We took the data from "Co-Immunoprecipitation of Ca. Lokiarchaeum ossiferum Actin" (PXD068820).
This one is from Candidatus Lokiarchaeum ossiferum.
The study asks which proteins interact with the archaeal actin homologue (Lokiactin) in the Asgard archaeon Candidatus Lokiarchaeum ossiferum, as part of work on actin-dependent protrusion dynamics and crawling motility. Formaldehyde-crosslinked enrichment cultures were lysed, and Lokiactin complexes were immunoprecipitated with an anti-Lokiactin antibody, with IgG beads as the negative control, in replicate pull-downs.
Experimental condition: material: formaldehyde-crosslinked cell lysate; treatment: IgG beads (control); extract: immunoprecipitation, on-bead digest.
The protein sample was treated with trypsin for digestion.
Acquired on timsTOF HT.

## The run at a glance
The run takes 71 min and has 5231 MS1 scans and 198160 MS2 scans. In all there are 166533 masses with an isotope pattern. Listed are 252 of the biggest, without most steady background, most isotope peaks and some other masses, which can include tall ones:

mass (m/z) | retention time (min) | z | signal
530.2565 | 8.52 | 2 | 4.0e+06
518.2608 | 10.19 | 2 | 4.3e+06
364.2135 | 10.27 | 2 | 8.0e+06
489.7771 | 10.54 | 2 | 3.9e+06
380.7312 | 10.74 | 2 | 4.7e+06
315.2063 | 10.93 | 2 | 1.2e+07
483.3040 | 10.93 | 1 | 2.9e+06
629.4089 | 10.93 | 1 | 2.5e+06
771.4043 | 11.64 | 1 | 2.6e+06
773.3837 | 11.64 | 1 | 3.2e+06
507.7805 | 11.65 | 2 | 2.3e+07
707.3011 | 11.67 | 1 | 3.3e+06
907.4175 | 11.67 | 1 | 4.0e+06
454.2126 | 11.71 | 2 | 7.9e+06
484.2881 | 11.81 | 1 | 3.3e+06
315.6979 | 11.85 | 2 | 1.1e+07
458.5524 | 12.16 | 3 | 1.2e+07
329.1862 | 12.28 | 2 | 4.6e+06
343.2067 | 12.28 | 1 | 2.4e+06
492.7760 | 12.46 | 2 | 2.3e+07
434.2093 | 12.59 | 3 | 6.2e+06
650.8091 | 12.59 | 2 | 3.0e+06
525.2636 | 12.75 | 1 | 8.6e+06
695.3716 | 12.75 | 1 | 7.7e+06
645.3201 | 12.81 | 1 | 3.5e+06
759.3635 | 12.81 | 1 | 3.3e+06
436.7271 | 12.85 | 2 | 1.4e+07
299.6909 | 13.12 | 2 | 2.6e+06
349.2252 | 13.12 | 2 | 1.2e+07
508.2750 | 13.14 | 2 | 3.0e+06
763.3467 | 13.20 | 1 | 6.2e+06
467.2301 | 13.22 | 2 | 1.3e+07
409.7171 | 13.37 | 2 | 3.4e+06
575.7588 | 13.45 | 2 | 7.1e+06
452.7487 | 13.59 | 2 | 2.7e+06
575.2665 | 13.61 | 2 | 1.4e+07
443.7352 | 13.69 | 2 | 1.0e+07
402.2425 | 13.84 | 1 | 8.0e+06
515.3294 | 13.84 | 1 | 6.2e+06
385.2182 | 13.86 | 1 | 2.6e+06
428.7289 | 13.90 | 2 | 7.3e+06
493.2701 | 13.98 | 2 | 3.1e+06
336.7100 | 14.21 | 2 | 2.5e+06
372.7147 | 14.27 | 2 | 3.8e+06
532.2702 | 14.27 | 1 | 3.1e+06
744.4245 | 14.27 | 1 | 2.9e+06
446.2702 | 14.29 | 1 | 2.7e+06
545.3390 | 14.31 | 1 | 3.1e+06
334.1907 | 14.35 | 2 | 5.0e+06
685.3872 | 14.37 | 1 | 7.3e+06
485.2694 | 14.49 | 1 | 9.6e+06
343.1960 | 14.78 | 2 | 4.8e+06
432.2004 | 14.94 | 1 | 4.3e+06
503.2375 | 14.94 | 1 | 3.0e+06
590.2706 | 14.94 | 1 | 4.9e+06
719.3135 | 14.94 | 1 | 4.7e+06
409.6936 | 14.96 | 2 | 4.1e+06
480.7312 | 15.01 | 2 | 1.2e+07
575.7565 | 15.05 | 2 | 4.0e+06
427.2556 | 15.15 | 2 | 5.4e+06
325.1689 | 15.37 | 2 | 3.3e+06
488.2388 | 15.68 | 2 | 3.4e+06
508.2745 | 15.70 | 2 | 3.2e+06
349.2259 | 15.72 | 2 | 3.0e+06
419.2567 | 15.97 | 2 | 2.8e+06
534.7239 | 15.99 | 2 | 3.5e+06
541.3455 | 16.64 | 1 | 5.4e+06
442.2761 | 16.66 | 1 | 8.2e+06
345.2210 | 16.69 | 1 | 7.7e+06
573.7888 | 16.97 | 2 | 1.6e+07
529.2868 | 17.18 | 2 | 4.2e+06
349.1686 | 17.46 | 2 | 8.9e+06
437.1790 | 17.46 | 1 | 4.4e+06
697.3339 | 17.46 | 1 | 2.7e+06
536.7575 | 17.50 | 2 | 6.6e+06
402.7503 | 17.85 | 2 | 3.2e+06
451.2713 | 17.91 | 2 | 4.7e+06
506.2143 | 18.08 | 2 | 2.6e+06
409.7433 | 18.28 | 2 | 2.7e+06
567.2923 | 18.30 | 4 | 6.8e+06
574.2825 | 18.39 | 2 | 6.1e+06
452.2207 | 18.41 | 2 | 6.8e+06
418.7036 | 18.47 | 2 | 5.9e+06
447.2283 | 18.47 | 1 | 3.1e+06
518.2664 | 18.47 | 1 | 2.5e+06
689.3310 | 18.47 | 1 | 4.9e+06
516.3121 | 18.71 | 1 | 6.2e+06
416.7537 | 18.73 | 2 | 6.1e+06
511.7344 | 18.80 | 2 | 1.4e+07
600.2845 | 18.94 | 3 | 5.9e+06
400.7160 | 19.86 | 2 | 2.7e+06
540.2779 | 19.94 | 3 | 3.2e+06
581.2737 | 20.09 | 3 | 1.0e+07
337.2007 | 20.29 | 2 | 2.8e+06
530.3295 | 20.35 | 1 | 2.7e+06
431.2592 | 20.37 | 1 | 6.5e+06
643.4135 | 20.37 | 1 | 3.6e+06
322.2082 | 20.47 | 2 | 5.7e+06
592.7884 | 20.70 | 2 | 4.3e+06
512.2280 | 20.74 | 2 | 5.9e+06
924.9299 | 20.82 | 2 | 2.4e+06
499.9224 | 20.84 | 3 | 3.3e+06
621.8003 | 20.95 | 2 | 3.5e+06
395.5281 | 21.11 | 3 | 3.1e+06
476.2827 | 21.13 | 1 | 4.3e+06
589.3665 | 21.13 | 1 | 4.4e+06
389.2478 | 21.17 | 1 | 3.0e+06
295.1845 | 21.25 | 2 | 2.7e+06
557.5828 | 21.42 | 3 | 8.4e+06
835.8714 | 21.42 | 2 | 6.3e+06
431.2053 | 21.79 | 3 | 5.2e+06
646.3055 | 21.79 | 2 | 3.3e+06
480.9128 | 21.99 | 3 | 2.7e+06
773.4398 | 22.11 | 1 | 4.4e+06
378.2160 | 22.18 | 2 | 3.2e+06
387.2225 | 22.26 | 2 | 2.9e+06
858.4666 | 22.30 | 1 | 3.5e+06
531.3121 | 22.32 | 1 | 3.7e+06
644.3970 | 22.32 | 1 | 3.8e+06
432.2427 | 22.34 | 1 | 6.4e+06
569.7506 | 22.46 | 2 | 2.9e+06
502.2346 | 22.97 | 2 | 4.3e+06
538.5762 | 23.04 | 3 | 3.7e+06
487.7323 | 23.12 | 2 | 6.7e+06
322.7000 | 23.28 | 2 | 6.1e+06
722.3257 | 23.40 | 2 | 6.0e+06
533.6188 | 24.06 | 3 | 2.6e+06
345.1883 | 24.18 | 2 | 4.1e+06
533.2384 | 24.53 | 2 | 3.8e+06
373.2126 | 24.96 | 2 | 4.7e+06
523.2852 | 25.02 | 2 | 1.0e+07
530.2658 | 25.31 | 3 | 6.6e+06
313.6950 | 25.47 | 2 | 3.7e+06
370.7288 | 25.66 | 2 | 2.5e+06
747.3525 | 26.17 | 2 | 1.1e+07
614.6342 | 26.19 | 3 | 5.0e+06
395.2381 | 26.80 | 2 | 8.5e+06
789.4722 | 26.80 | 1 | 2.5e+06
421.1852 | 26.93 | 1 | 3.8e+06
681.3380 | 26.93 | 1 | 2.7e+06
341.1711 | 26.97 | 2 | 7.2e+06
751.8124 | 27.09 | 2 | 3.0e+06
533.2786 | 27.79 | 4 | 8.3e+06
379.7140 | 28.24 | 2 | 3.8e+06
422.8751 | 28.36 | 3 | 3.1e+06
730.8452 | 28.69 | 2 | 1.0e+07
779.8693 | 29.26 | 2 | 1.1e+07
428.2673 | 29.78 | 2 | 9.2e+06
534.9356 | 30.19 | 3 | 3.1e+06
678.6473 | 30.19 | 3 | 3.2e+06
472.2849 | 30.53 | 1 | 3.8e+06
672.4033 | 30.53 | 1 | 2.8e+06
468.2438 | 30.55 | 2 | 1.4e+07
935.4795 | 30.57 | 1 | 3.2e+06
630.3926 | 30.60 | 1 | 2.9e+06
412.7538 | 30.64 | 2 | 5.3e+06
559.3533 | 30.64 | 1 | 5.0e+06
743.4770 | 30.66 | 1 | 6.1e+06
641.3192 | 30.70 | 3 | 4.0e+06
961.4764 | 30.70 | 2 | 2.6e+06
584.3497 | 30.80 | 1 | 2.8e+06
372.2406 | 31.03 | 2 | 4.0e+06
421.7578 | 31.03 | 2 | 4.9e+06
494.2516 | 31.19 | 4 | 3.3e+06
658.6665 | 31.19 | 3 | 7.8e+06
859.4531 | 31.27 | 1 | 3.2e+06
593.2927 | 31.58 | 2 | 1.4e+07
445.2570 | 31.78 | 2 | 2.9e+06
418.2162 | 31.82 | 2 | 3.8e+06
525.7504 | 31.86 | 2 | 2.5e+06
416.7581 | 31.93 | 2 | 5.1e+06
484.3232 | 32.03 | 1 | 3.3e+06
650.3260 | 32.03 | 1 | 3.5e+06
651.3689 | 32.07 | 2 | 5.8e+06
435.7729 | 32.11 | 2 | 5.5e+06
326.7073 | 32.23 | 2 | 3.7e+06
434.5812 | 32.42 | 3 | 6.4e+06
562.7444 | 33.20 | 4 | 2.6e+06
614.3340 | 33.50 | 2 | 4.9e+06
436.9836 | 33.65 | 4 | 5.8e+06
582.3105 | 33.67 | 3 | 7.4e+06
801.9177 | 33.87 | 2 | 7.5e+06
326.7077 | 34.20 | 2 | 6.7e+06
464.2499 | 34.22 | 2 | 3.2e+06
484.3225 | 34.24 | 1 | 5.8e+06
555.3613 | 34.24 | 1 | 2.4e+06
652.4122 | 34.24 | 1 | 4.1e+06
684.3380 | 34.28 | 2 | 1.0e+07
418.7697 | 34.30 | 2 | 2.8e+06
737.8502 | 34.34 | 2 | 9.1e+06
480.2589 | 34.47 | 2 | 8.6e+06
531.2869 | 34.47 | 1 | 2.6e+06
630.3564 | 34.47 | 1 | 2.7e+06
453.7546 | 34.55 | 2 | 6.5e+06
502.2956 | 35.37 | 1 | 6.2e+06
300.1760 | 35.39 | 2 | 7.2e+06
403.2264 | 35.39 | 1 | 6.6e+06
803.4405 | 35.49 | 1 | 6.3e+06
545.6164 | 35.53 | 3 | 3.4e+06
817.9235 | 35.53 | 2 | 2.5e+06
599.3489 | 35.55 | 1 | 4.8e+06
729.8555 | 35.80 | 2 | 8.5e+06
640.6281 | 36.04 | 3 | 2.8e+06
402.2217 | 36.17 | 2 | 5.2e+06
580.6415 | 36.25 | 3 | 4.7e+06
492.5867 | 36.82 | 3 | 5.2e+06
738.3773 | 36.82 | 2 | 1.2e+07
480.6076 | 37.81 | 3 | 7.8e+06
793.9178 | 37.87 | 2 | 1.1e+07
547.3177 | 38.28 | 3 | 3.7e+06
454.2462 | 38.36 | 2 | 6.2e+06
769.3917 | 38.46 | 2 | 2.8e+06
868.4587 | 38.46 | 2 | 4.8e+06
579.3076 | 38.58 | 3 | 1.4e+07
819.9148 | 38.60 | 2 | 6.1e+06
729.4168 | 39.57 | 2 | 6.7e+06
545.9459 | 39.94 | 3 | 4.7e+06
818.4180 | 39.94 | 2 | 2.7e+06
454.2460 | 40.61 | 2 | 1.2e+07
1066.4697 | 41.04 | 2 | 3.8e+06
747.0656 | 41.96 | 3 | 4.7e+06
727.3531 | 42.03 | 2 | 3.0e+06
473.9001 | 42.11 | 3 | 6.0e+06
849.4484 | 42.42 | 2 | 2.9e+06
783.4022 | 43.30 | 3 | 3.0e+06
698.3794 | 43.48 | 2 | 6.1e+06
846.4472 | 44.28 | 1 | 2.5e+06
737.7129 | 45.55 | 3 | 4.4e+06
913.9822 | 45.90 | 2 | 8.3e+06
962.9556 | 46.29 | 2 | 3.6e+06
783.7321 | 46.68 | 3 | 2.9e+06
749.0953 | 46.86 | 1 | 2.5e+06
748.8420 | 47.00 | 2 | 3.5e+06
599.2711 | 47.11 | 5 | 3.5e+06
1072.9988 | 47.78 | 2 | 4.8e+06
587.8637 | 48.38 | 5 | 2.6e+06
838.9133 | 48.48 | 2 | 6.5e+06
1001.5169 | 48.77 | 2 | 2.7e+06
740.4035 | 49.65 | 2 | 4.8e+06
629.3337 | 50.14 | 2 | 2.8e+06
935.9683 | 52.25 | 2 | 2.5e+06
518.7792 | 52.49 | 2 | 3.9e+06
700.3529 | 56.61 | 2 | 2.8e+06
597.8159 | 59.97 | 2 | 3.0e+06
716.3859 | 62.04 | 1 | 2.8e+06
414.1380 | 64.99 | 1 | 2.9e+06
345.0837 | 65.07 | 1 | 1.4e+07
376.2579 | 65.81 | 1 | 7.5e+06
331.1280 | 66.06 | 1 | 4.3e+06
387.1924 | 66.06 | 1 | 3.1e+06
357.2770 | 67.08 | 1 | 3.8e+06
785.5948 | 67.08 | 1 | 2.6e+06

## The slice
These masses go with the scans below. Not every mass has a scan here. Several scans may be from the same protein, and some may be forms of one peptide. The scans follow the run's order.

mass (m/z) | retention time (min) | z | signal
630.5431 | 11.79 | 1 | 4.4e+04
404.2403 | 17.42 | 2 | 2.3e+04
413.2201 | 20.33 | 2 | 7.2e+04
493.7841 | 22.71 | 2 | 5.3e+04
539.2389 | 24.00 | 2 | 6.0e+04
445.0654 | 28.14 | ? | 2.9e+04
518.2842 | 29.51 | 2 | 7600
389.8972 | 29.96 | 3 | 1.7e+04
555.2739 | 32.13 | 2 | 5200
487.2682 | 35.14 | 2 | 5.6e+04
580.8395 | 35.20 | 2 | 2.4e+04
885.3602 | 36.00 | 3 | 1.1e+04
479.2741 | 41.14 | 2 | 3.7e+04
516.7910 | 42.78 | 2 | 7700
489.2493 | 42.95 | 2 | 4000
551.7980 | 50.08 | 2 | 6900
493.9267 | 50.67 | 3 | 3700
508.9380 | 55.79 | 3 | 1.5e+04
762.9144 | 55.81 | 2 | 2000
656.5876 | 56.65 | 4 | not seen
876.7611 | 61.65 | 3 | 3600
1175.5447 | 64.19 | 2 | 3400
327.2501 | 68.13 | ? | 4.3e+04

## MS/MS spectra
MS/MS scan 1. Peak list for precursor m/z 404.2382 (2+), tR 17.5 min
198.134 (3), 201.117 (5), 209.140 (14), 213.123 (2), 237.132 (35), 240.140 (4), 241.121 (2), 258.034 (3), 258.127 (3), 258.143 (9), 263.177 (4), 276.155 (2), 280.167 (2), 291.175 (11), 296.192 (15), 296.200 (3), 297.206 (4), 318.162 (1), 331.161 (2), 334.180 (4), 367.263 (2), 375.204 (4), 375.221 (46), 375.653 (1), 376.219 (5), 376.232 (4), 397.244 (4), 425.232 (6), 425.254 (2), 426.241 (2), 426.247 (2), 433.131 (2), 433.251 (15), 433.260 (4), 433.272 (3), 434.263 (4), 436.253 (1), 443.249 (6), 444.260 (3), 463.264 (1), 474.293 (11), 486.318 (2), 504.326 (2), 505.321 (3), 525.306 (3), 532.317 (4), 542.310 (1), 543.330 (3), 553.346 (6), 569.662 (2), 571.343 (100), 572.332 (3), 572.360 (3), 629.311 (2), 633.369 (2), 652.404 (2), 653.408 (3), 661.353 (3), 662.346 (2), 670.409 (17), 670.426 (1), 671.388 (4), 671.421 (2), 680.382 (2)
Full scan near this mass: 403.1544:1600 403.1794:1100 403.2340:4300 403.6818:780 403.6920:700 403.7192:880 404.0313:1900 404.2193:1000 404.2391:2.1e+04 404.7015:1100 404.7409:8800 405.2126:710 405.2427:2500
Ranked matches:
1. HVPVVEK [0.99]
Peak annotations:
209.140 a2
237.132 b2
258.143 y2-H2O
276.155 y2
375.221 y3
433.260 b4
474.293 y4
504.326 a5
532.317 b5
571.343 y5
652.404 y6-H2O
670.409 y6

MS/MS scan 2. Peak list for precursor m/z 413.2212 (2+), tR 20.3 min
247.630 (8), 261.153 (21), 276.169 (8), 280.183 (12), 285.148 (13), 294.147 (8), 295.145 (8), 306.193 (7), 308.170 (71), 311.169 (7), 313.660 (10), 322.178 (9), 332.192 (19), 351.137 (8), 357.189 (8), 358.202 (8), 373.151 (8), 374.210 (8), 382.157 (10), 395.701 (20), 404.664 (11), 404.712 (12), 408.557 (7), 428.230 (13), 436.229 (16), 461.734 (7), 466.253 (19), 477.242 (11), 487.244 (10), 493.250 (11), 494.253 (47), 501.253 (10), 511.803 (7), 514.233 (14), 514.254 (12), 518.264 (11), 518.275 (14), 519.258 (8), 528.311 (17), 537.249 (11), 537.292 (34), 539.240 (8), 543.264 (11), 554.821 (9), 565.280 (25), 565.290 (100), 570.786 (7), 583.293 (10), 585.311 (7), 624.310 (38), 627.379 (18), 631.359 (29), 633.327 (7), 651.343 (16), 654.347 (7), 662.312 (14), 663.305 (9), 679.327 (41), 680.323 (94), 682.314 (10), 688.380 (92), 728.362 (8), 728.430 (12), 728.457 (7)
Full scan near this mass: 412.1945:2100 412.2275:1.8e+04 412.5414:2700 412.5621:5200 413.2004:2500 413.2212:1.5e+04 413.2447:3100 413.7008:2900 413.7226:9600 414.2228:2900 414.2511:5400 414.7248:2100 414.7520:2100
Ranked matches:
1. HGLWANK [0.99]
Peak annotations:
247.630 b4^2
261.153 y2
308.170 b3
332.192 y3
404.712 precursor-NH3^2
428.230 int GLWA
494.253 b4
501.253 y4-NH3
518.275 y4
537.292 a5
565.290 b5
631.359 y5
662.312 b6-NH3
679.327 b6
688.380 y6

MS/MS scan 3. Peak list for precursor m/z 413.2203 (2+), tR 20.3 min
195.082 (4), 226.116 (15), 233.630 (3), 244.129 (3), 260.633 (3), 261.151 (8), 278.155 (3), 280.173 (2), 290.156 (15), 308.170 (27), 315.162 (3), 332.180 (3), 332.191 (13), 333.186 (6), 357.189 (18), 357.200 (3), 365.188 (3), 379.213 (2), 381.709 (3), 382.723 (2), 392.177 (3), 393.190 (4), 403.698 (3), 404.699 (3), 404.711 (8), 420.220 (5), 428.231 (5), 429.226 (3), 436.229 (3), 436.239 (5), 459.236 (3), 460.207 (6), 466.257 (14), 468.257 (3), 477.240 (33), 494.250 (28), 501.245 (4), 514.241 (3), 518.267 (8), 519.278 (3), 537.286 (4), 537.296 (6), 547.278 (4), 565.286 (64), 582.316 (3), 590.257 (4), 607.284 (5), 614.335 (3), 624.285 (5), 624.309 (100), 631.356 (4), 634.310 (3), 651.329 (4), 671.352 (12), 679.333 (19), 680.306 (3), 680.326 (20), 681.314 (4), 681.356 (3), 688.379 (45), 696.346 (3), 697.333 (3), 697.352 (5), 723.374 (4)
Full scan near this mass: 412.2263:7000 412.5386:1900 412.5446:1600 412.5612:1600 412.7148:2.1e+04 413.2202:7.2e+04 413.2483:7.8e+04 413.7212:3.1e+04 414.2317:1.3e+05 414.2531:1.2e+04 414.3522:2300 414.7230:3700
Same precursor as scan 2 and at about the same time. Recurring here: that scan's b4, b5, b6, y2, y3, y4, y5 and y6.
Ranked matches:
1. HGLWANK [0.99]
Peak annotations:
244.129 y2-NH3
261.151 y2
280.173 a3
290.156 b3-H2O
308.170 b3
315.162 y3-NH3
332.191 y3
357.189 int GLW
404.711 precursor-NH3^2
428.231 int GLWA
466.257 a4
494.250 b4
501.245 y4-NH3
518.267 y4
547.278 b5-H2O
565.286 b5
614.335 y5-NH3
631.356 y5
671.352 y6-NH3
679.333 b6
688.379 y6

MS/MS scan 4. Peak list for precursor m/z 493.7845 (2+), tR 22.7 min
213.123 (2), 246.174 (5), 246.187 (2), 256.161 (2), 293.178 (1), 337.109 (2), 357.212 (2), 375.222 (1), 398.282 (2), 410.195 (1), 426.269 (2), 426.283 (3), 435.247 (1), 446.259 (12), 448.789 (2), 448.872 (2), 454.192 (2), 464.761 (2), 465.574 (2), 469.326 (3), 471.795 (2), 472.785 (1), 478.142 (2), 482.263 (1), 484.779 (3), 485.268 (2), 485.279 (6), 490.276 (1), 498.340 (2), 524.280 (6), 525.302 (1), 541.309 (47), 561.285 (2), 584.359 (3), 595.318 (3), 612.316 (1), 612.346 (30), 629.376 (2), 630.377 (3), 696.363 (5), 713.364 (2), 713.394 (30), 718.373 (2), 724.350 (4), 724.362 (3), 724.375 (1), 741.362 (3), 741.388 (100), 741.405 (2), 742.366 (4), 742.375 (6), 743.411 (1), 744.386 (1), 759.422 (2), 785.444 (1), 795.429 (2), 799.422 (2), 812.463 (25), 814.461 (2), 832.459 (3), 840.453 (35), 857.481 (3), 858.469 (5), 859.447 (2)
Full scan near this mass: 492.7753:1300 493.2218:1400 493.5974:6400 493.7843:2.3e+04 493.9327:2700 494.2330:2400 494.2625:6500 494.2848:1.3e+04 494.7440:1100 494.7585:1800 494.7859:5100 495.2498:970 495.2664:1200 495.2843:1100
Ranked matches:
1. RLGVDAEVK [0.99]
Peak annotations:
357.212 y3-H2O
375.222 y3
426.283 b4
446.259 y4
484.779 precursor-H2O^2
485.268 precursor-NH3^2
524.280 b5-NH3
541.309 b5
561.285 y5
595.318 b6-NH3
612.346 b6
713.394 a7
724.362 b7-NH3
741.388 b7
812.463 y8-H2O
840.453 b8

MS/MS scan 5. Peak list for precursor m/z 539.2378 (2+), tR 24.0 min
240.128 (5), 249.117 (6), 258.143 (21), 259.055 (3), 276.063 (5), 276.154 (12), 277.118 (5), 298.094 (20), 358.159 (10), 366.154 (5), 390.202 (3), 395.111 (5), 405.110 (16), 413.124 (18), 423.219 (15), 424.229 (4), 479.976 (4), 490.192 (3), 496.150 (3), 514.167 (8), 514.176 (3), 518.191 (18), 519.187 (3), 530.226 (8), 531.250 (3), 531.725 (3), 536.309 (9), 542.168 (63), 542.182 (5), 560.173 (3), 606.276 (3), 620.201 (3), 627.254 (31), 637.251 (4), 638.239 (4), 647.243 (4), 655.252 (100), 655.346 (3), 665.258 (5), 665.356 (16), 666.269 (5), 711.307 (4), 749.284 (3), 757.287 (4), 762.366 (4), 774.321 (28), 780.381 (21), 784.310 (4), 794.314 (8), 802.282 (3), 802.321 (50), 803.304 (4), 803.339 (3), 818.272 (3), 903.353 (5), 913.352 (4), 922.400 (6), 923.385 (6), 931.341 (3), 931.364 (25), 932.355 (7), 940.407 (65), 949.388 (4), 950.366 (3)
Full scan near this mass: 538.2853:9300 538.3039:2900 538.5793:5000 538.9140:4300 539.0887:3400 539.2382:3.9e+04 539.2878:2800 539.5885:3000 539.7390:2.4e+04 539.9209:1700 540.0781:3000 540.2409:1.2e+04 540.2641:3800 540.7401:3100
Ranked matches:
1. HC(cam)DELFEK [0.99]
Peak annotations:
258.143 y2-H2O
276.063 int C(cam)D
276.154 y2
277.118 int FE
298.094 b2
390.202 int ELF
395.111 b3-H2O
405.110 int C(cam)DE
413.124 b3
423.219 y3
514.176 a4
518.191 int C(cam)DEL
536.309 y4
542.168 b4
627.254 a5
655.252 b5
665.356 y5
762.366 y6-H2O
774.321 a6
780.381 y6
784.310 b6-H2O
802.321 b6
913.352 b7-H2O
922.400 y7-H2O
923.385 y7-NH3
931.364 b7
940.407 y7

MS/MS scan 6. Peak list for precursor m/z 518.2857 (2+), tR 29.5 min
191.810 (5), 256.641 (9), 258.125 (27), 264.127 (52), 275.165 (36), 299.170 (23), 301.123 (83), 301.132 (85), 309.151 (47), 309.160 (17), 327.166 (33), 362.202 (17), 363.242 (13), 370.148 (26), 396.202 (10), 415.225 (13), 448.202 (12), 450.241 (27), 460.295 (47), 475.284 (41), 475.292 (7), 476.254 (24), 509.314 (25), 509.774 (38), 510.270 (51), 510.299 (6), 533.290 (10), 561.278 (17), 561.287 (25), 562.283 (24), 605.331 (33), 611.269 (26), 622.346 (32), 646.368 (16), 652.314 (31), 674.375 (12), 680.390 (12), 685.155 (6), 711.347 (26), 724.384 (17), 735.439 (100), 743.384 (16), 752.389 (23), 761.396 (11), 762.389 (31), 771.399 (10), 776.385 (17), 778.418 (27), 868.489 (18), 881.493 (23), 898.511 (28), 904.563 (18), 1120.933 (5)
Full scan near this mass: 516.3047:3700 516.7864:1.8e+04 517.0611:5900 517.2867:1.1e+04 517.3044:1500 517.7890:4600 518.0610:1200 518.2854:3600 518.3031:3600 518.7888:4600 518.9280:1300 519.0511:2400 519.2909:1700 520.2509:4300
Ranked matches:
1. HYIFISQK [0.99]
Peak annotations:
301.132 b2
362.202 y3
396.202 b3-H2O
475.284 y4
509.774 precursor-NH3^2
533.290 a4
561.278 b4
605.331 y5-NH3
622.346 y5
646.368 a5
674.375 b5
735.439 y6
743.384 b6-H2O
761.396 b6
881.493 y7-NH3
898.511 y7

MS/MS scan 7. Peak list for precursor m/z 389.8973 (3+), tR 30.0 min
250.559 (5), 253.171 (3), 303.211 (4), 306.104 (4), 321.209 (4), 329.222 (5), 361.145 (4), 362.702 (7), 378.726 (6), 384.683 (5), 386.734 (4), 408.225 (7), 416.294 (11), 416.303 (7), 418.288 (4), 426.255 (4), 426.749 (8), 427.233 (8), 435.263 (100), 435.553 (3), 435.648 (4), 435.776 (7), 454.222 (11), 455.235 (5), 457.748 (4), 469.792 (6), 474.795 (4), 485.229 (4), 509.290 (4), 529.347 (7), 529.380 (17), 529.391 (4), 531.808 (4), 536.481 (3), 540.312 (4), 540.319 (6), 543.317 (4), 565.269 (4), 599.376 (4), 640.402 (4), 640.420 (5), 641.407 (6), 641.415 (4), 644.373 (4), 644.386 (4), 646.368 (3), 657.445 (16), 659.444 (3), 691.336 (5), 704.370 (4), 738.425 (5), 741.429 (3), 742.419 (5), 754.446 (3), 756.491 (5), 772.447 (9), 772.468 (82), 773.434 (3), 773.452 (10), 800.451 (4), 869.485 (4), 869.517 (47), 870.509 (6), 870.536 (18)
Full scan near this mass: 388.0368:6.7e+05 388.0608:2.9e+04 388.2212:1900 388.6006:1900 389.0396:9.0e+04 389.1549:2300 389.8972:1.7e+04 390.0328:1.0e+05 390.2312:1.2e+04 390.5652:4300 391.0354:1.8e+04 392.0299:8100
Ranked matches:
1. ANIPDQIIRK [0.99]
Peak annotations:
303.211 y2
329.222 y5^2
386.734 y6^2
416.294 y3
426.255 y7-H2O^2
426.749 y7-NH3^2
435.263 y7^2
529.380 y4
540.312 y9-NH3^2
640.420 y5-NH3
657.445 y5
754.446 y6-H2O
772.468 y6
869.517 y7

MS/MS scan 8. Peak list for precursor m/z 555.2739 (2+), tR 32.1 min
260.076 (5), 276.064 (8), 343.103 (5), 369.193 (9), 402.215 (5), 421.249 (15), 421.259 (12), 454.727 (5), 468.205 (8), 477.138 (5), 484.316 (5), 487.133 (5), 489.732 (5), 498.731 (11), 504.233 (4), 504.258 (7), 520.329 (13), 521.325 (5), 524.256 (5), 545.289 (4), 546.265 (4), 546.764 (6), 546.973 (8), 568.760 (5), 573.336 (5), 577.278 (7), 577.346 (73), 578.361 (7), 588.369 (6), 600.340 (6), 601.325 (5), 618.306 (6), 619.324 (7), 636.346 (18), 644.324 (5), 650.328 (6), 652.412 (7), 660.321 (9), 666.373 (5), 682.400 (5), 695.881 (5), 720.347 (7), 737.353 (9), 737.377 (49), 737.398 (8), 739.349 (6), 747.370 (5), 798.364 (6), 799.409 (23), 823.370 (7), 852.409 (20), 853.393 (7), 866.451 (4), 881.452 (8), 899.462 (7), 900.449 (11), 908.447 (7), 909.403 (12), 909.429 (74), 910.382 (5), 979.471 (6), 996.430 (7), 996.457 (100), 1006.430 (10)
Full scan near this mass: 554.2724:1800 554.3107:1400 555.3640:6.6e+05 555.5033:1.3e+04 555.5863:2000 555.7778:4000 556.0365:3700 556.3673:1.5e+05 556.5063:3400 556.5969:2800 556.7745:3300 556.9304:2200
Ranked matches:
1. LSGDC(cam)GVFVR [0.99]
Peak annotations:
276.064 int DC(cam)
369.193 y6^2
421.259 y3
489.732 y9-H2O^2
498.731 y9^2
520.329 y4
546.265 precursor-H2O^2
546.764 precursor-NH3^2
577.346 y5
720.347 y6-NH3
737.377 y6
852.409 y7
909.429 y8
996.457 y9

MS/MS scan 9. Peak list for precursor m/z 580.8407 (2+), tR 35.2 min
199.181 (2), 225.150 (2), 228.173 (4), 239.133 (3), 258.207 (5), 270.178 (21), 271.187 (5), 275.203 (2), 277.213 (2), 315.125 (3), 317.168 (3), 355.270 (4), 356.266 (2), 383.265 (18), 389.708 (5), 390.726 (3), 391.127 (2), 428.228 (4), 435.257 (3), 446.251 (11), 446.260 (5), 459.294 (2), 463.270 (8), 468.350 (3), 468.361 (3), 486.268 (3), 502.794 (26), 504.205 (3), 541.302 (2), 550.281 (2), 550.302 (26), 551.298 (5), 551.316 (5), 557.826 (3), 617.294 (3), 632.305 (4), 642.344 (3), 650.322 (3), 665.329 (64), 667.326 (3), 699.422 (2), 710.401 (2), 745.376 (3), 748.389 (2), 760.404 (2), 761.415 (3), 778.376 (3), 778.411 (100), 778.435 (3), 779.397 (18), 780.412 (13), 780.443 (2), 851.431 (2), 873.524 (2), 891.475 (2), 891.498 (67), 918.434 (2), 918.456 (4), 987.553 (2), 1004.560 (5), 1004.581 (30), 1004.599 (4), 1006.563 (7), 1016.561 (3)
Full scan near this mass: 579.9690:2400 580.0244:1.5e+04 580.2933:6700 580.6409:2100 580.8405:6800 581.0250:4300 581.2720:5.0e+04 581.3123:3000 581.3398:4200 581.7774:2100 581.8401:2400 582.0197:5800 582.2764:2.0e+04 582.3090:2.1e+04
Ranked matches:
1. GVLLIDSGMKK [0.99]
Peak annotations:
270.178 b3
355.270 a4
383.265 b4
389.708 y7^2
391.127 int DSGM
446.251 y8^2
463.270 y4
502.794 y9^2
550.302 y5
665.329 y6
760.404 y7-H2O
778.411 y7
891.498 y8
987.553 y9-NH3
1004.581 y9

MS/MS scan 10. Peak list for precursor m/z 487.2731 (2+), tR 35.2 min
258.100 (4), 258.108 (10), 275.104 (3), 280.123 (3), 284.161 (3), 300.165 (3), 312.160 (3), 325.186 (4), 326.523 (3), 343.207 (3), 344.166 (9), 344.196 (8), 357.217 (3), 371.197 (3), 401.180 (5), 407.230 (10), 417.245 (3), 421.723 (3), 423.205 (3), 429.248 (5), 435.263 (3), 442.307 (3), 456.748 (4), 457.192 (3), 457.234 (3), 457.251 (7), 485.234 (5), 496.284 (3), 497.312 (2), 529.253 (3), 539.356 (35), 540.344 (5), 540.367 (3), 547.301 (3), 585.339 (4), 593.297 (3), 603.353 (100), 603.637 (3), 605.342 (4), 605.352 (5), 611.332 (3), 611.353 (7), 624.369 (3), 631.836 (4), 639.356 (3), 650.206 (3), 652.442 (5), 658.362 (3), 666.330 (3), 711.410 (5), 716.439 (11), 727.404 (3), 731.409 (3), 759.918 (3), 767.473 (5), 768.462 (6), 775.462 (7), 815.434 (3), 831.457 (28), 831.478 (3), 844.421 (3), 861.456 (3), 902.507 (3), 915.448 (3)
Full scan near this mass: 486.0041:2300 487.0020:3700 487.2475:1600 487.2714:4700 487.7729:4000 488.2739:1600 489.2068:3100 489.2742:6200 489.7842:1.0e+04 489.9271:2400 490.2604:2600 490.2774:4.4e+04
Ranked matches:
1. AADIPVM(ox)LK [0.98]
Peak annotations:
258.108 b3
344.166 int PVM(ox)
371.197 b4
407.230 y3
457.251 int IPVM(ox)
539.356 y5-CH4SO
603.353 y5
652.442 y6-CH4SO
716.439 y6
831.457 y7
902.507 y8

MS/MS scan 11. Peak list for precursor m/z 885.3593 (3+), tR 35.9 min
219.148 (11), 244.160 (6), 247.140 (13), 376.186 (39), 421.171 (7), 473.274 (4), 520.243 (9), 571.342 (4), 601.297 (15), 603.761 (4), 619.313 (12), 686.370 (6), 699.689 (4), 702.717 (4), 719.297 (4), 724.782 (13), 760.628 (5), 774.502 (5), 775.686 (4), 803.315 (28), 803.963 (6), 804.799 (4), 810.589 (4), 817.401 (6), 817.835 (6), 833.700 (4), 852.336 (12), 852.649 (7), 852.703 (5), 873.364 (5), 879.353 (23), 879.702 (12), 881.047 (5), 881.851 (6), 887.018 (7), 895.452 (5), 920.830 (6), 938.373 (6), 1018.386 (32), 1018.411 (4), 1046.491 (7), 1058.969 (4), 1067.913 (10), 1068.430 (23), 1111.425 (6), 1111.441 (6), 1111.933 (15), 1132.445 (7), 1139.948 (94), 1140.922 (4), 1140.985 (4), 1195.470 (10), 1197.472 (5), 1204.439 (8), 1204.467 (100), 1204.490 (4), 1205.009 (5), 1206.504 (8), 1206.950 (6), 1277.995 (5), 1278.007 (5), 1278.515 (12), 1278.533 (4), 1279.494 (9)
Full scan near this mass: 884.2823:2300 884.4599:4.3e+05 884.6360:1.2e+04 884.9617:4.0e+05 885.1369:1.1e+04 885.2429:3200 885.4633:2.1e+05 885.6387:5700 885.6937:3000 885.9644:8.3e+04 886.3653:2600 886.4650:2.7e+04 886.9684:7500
Ranked matches:
1. VFEGSVC(cam)DEHGC(cam)AC(cam)NDMDVVEPK [0.99]
Peak annotations:
219.148 a2
247.140 b2
376.186 b3
421.171 int FEGS
520.243 b5
571.342 y5
601.297 b6-H2O
603.761 y10^2
619.313 b6
686.370 y6
719.297 y12^2
724.782 b13^2
803.315 y21^3
804.799 b14^2
817.401 y7
852.336 y22^3
879.353 precursor-H2O^3
938.373 y16^2
1018.386 y17^2
1046.491 y9
1067.913 y18^2
1111.441 y19^2
1132.445 b20-H2O^2
1139.948 y20^2
1195.470 y21-H2O^2
1204.467 y21^2
1206.504 y10
1277.995 y22^2

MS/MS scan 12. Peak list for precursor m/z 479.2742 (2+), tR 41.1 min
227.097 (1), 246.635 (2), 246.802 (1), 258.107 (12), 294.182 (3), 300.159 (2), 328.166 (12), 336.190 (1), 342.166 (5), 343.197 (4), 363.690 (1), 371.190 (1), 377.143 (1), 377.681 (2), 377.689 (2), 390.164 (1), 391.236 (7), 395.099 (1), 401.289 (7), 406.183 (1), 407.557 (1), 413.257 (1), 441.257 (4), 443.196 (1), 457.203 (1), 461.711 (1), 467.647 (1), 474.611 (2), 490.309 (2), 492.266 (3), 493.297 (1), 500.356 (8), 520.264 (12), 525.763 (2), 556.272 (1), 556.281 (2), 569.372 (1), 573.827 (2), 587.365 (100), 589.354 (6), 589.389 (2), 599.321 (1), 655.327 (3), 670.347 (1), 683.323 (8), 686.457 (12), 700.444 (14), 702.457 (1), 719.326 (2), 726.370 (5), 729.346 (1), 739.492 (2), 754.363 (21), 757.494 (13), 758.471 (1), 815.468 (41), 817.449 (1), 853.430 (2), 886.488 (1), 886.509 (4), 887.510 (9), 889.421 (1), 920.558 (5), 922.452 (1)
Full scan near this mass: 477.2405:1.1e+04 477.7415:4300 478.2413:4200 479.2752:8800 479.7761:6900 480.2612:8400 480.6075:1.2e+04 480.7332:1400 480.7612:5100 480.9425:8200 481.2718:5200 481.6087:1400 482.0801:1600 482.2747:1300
Relative to scan 10, the neutral mass is about 16.00 Da lighter. Shared peaks include scan 10's b3 and b4. Shifted by that mass: scan 10's y3 to 391.236, y5 to 587.365, y6 to 700.444, y7 to 815.468, y8 to 886.509.
Ranked matches:
1. AADIPVMLK [0.99]
Peak annotations:
258.107 b3
294.182 y5^2
328.166 int PVM
343.197 a4
371.190 b4
391.236 y3
490.309 y4
587.365 y5
700.444 y6
815.468 y7
886.509 y8

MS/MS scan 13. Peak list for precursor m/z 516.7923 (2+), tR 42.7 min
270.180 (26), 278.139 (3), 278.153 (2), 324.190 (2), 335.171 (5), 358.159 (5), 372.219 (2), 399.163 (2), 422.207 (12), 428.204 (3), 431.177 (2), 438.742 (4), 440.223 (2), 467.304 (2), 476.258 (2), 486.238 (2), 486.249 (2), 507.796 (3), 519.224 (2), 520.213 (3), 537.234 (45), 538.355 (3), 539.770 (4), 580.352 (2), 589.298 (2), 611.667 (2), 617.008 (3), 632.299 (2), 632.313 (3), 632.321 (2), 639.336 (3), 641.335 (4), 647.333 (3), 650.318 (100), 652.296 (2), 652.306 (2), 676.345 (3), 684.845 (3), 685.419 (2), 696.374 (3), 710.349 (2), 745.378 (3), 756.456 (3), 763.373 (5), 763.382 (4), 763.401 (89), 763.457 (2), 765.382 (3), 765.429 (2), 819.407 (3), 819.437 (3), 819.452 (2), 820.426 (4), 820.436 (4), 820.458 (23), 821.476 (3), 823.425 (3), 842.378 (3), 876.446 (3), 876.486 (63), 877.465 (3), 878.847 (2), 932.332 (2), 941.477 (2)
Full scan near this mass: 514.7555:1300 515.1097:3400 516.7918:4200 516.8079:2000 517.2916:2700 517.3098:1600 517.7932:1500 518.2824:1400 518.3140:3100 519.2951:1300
Compared with scan 9, this peptide measures about 128.10 Da lighter. Shared peaks include that scan's b3. Shifted by that mass: scan 9's y4 to 335.171 (y3 here), y5 to 422.207 (y4 here), y6 to 537.234 (y5 here), y7 to 650.318 (y6 here), y8 to 763.401 (y7 here).
Ranked matches:
1. GVLLIDSGMK [0.99]
Peak annotations:
270.180 b3
278.153 y2
335.171 y3
422.207 y4
438.742 y8^2
519.224 y5-H2O
537.234 y5
632.313 y6-H2O
650.318 y6
763.401 y7
876.486 y8

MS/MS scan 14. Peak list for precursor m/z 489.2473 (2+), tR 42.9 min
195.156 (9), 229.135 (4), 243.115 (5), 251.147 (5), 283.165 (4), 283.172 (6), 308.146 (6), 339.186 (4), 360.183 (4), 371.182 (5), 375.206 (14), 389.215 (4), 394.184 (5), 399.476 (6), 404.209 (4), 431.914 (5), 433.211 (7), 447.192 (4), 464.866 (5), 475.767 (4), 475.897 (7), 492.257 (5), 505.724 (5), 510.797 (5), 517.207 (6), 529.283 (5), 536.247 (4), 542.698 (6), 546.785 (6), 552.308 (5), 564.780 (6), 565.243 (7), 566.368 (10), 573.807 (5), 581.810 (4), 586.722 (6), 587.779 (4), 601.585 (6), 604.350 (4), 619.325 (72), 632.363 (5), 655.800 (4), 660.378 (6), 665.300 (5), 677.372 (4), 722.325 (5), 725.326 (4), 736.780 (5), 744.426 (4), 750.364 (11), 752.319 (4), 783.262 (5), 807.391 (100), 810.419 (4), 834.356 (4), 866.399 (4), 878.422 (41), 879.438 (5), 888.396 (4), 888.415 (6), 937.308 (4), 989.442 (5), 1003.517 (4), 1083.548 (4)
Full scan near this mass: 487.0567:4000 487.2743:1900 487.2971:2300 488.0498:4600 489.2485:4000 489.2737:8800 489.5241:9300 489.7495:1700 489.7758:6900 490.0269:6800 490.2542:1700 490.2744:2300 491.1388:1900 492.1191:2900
Ranked matches:
1. VAGMPFPMK [0.99]
Peak annotations:
375.206 y3
619.325 y5
750.364 y6
807.391 y7
878.422 y8

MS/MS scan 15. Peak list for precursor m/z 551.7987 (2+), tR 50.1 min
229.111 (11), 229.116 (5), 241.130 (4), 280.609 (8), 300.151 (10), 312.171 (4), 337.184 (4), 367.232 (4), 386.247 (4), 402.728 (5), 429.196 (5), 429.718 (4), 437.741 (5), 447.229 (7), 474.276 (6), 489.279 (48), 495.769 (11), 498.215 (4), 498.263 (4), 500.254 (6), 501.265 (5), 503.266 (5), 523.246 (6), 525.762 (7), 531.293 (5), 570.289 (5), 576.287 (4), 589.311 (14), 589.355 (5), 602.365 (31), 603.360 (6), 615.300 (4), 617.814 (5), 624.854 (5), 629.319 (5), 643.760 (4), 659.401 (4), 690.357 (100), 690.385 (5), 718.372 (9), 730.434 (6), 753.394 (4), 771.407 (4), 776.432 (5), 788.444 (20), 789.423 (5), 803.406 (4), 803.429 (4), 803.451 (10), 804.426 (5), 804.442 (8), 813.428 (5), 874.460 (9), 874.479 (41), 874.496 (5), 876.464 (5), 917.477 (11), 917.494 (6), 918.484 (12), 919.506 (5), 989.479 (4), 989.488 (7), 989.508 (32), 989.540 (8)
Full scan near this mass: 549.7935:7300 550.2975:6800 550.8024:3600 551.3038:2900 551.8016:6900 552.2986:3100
Ranked matches:
1. IDAITDIWR [0.99]
Peak annotations:
229.116 b2
300.151 b3
437.741 y7^2
474.276 y3
589.311 y4
629.319 b6
690.357 y5
803.451 y6
874.479 y7
989.508 y8

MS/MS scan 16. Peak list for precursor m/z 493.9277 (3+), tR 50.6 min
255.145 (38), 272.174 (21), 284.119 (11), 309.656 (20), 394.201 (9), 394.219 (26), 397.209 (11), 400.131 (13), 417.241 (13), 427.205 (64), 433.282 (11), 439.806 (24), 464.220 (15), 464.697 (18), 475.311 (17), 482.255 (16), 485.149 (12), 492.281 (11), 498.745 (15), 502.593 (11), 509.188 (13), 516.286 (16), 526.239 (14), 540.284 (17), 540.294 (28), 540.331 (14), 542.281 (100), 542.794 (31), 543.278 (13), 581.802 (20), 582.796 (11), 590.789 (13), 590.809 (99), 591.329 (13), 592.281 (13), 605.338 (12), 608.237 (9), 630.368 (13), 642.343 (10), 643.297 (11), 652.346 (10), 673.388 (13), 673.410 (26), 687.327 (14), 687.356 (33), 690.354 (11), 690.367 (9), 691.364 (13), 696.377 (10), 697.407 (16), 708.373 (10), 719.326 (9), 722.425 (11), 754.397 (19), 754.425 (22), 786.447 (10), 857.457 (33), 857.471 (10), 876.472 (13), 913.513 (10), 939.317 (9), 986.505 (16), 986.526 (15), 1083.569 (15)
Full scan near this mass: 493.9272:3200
Ranked matches:
1. WLPPEGIFLHDR [0.99]
Peak annotations:
272.174 a2
397.209 int PEGI
427.205 y3
540.284 y4
542.281 y9^2
581.802 y10-H2O^2
590.809 y10^2
687.356 y5
857.457 y7
986.505 y8
1083.569 y9

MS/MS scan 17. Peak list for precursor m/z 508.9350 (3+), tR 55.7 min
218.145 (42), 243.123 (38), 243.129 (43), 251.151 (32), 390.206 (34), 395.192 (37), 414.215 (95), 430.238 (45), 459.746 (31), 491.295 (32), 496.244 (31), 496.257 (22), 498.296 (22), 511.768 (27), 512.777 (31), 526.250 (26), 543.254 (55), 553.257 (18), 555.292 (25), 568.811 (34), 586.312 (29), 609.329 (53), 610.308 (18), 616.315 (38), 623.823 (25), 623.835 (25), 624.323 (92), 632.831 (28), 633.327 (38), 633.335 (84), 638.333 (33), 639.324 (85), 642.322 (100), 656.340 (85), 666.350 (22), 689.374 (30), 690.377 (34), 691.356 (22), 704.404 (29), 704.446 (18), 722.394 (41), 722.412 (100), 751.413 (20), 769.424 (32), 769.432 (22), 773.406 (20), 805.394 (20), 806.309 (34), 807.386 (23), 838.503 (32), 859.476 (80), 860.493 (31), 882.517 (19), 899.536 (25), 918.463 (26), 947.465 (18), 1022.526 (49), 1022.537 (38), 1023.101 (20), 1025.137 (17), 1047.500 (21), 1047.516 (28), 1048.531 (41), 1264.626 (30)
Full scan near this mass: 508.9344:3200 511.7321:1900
Ranked matches:
1. FLEIYHLIYDAK [0.90]
Peak annotations:
390.206 b3
414.215 int IYH
430.238 y7^2
496.244 y4
511.768 y8^2
543.254 int EIYH
609.329 y5
623.823 y10-H2O^2
624.323 y10-NH3^2
632.831 y10^2
633.327 y10^2 iso1
666.350 b5
689.374 y11^2
704.404 y6-H2O
722.412 y6
859.476 y7
1022.526 y8

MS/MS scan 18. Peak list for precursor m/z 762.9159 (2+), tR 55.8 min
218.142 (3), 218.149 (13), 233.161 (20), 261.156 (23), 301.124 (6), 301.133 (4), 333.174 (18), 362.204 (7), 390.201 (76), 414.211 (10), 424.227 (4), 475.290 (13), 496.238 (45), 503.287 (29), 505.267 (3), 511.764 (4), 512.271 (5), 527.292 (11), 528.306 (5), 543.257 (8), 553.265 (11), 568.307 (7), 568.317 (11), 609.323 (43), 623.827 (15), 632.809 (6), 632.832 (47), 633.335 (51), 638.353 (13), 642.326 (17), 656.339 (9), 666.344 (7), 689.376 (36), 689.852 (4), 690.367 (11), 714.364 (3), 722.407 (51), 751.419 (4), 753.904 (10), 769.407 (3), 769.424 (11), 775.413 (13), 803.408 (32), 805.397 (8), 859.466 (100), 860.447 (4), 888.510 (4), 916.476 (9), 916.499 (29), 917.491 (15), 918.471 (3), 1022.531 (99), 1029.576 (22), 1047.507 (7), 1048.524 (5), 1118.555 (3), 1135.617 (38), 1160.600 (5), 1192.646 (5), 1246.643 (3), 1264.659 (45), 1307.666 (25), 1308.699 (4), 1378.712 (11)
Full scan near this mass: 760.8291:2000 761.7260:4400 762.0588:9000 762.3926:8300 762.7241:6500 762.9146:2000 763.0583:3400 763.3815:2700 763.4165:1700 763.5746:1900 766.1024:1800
The same neutral mass as scan 17, at another charge and at about the same time. Recurring here: scan 17's y4, y5, y6, y7, y8, y8^2, y10^2 and y11^2.
Ranked matches:
1. FLEIYHLIYDAK [0.99]
Peak annotations:
218.149 y2
233.161 a2
261.156 b2
333.174 y3
362.204 a3
390.201 b3
414.211 int IYH
475.290 a4
496.238 y4
503.287 b4
505.267 int LIYD
511.764 y8^2
543.257 int EIYH
568.307 y9^2
609.323 y5
623.827 y10-H2O^2
632.832 y10^2
633.335 y10^2 iso1
638.353 a5
666.344 b5
689.376 y11^2
689.852 b11^2
722.407 y6
753.904 precursor-H2O^2
775.413 a6
803.408 b6
859.466 y7
916.499 b7
1022.531 y8
1029.576 b8
1135.617 y9
1192.646 b9
1246.643 y10-H2O
1264.659 y10
1307.666 b10
1378.712 b11

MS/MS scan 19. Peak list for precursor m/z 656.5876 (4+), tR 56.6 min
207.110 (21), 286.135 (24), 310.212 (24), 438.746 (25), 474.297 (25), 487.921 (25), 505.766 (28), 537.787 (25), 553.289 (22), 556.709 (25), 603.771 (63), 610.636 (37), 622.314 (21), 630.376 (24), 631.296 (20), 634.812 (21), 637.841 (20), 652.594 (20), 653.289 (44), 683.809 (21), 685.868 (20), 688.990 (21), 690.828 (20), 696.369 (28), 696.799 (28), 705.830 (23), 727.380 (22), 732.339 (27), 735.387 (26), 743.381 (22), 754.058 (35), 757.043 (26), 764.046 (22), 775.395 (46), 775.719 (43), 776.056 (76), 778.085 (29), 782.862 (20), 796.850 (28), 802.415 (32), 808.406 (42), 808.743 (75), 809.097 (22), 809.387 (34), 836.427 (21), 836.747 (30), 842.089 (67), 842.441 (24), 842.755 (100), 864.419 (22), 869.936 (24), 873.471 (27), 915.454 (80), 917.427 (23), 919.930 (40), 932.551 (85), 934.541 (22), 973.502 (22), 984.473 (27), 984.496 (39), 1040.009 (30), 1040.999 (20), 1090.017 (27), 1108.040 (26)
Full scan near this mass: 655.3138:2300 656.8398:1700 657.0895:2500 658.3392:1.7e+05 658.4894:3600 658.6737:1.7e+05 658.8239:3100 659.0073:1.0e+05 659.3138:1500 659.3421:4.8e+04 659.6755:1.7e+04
Ranked matches:
1. VTVGSTLHPM(ox)VDDHWITMIEVVK [0.90]
Peak annotations:
474.297 y4
685.868 y11^2
727.380 y18^3
743.381 y12^2
775.395 y20^3
808.406 y21^3
808.743 y21^3 iso1
842.089 y22^3
932.551 y8
1040.009 y17^2

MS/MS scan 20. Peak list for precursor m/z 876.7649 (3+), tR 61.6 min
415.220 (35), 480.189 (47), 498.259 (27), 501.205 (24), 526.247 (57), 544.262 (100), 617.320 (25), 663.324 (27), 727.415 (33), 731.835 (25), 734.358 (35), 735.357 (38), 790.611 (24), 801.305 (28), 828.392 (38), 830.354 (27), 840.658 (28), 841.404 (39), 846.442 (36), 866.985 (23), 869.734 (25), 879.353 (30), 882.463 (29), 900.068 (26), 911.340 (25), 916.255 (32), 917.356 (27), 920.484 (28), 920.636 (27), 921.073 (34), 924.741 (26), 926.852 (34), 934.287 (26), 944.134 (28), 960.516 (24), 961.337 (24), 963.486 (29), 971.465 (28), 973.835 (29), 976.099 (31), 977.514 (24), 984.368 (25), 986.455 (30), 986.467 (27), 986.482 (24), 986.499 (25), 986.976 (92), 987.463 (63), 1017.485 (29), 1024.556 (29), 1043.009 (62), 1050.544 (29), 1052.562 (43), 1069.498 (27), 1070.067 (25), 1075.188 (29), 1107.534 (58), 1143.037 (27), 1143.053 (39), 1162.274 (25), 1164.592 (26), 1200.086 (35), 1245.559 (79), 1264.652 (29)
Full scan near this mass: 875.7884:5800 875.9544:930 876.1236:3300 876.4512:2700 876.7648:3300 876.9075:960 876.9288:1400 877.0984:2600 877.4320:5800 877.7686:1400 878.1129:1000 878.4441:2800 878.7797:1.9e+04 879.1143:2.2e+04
Ranked matches:
1. ETLAEIGADAWLISC(cam)VEGNDIHSK [0.90]
Peak annotations:
415.220 b4
526.247 b5-H2O
544.262 b5
971.465 b10
986.467 y18^2
1043.009 y19^2
1107.534 y20^2
1143.053 y21^2
1245.559 y11

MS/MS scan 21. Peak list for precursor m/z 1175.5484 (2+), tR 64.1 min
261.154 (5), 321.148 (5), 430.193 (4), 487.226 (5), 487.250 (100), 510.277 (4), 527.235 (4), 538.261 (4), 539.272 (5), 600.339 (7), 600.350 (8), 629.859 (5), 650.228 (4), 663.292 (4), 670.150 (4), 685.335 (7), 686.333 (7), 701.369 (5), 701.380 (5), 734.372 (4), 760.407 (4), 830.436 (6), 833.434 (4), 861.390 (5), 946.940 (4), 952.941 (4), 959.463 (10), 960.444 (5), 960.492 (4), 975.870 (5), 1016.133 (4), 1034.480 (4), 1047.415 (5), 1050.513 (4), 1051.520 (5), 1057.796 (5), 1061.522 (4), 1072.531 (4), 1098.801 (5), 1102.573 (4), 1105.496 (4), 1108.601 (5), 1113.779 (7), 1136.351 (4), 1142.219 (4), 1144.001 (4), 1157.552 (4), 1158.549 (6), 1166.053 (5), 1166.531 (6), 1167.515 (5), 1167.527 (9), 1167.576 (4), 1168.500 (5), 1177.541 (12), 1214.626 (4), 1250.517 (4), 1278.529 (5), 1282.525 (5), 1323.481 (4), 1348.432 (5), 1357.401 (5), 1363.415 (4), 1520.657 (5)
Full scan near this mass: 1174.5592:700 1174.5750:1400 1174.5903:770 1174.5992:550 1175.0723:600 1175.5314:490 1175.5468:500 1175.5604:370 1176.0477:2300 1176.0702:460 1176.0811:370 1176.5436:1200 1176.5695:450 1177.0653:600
Ranked matches:
1. IFNYFSDFDELEETIPNEK [0.99]
Peak annotations:
487.250 y4
538.261 b4
600.339 y5
685.335 b5
701.380 y6
830.436 y7
959.463 y8
1034.480 b8
1166.531 precursor-H2O^2
1278.529 b10
1520.657 b12

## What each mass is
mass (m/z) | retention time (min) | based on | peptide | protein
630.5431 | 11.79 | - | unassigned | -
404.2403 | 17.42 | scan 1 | HVPVVEK | Desulfoferrodoxin ferrous iron-binding domain-containing protein (A0ABY6HNF0)
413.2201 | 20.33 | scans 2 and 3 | HGLWANK | Desulfoferrodoxin ferrous iron-binding domain-containing protein (A0ABY6HNF0)
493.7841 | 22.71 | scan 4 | RLGVDAEVK | Xaa-Pro dipeptidase (A0ABY6HW64)
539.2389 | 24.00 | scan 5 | HC(cam)DELFEK | Desulfoferrodoxin ferrous iron-binding domain-containing protein (A0ABY6HNF0)
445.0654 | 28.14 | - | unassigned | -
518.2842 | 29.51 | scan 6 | HYIFISQK | Xaa-Pro dipeptidase (A0ABY6HW64)
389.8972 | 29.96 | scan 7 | ANIPDQIIRK | Xaa-Pro dipeptidase (A0ABY6HW64)
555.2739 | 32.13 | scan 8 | LSGDC(cam)GVFVR | HTH-type transcriptional regulator (A0ABY6HP26)
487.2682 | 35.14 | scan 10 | AADIPVM(ox)LK | Xaa-Pro dipeptidase (A0ABY6HW64)
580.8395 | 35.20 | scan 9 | GVLLIDSGMKK | Xaa-Pro dipeptidase (A0ABY6HW64)
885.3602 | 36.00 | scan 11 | VFEGSVC(cam)DEHGC(cam)AC(cam)NDMDVVEPK | Desulfoferrodoxin ferrous iron-binding domain-containing protein (A0ABY6HNF0)
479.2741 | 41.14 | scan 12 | AADIPVMLK | Xaa-Pro dipeptidase (A0ABY6HW64)
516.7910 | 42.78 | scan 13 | GVLLIDSGMK | Xaa-Pro dipeptidase (A0ABY6HW64)
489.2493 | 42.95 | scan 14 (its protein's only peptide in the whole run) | VAGMPFPMK | Pyridine nucleotide-disulfide oxidoreductase (A0ABY6HQF3) (rests on one peptide)
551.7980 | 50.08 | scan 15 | IDAITDIWR | HTH-type transcriptional regulator (A0ABY6HP26)
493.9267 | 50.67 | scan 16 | WLPPEGIFLHDR | rpl2
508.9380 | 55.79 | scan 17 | FLEIYHLIYDAK | Xaa-Pro dipeptidase (A0ABY6HW64)
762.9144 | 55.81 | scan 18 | FLEIYHLIYDAK | Xaa-Pro dipeptidase (A0ABY6HW64)
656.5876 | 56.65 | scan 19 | VTVGSTLHPM(ox)VDDHWITMIEVVK | Desulfoferrodoxin ferrous iron-binding domain-containing protein (A0ABY6HNF0)
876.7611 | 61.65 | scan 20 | ETLAEIGADAWLISC(cam)VEGNDIHSK | Xaa-Pro dipeptidase (A0ABY6HW64)
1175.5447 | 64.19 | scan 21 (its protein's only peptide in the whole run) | IFNYFSDFDELEETIPNEK | Uncharacterized protein (A0ABY6HX61) (rests on one peptide)
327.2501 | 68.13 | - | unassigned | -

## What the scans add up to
- Scans 1, 2, 3, 5, 11 and 19: 5 peptides of Desulfoferrodoxin ferrous iron-binding domain-containing protein (NEF87_000309, A0ABY6HNF0). These scans cover residues 8-38, 47-53, 60-82 and 117-123 of its 123 residues.
- Scans 4, 6, 7, 9, 10, 12, 13, 17, 18 and 20: 8 peptides of Xaa-Pro dipeptidase (NEF87_002979, A0ABY6HW64). These scans cover residues 9-32, 43-50, 71-79, 84-92, 227-237, 258-269 and 282-291 of its 379 residues.
- Scans 8 and 15: 2 peptides of HTH-type transcriptional regulator (NEF87_001549, A0ABY6HP26). These scans cover residues 104-122 of its 161 residues.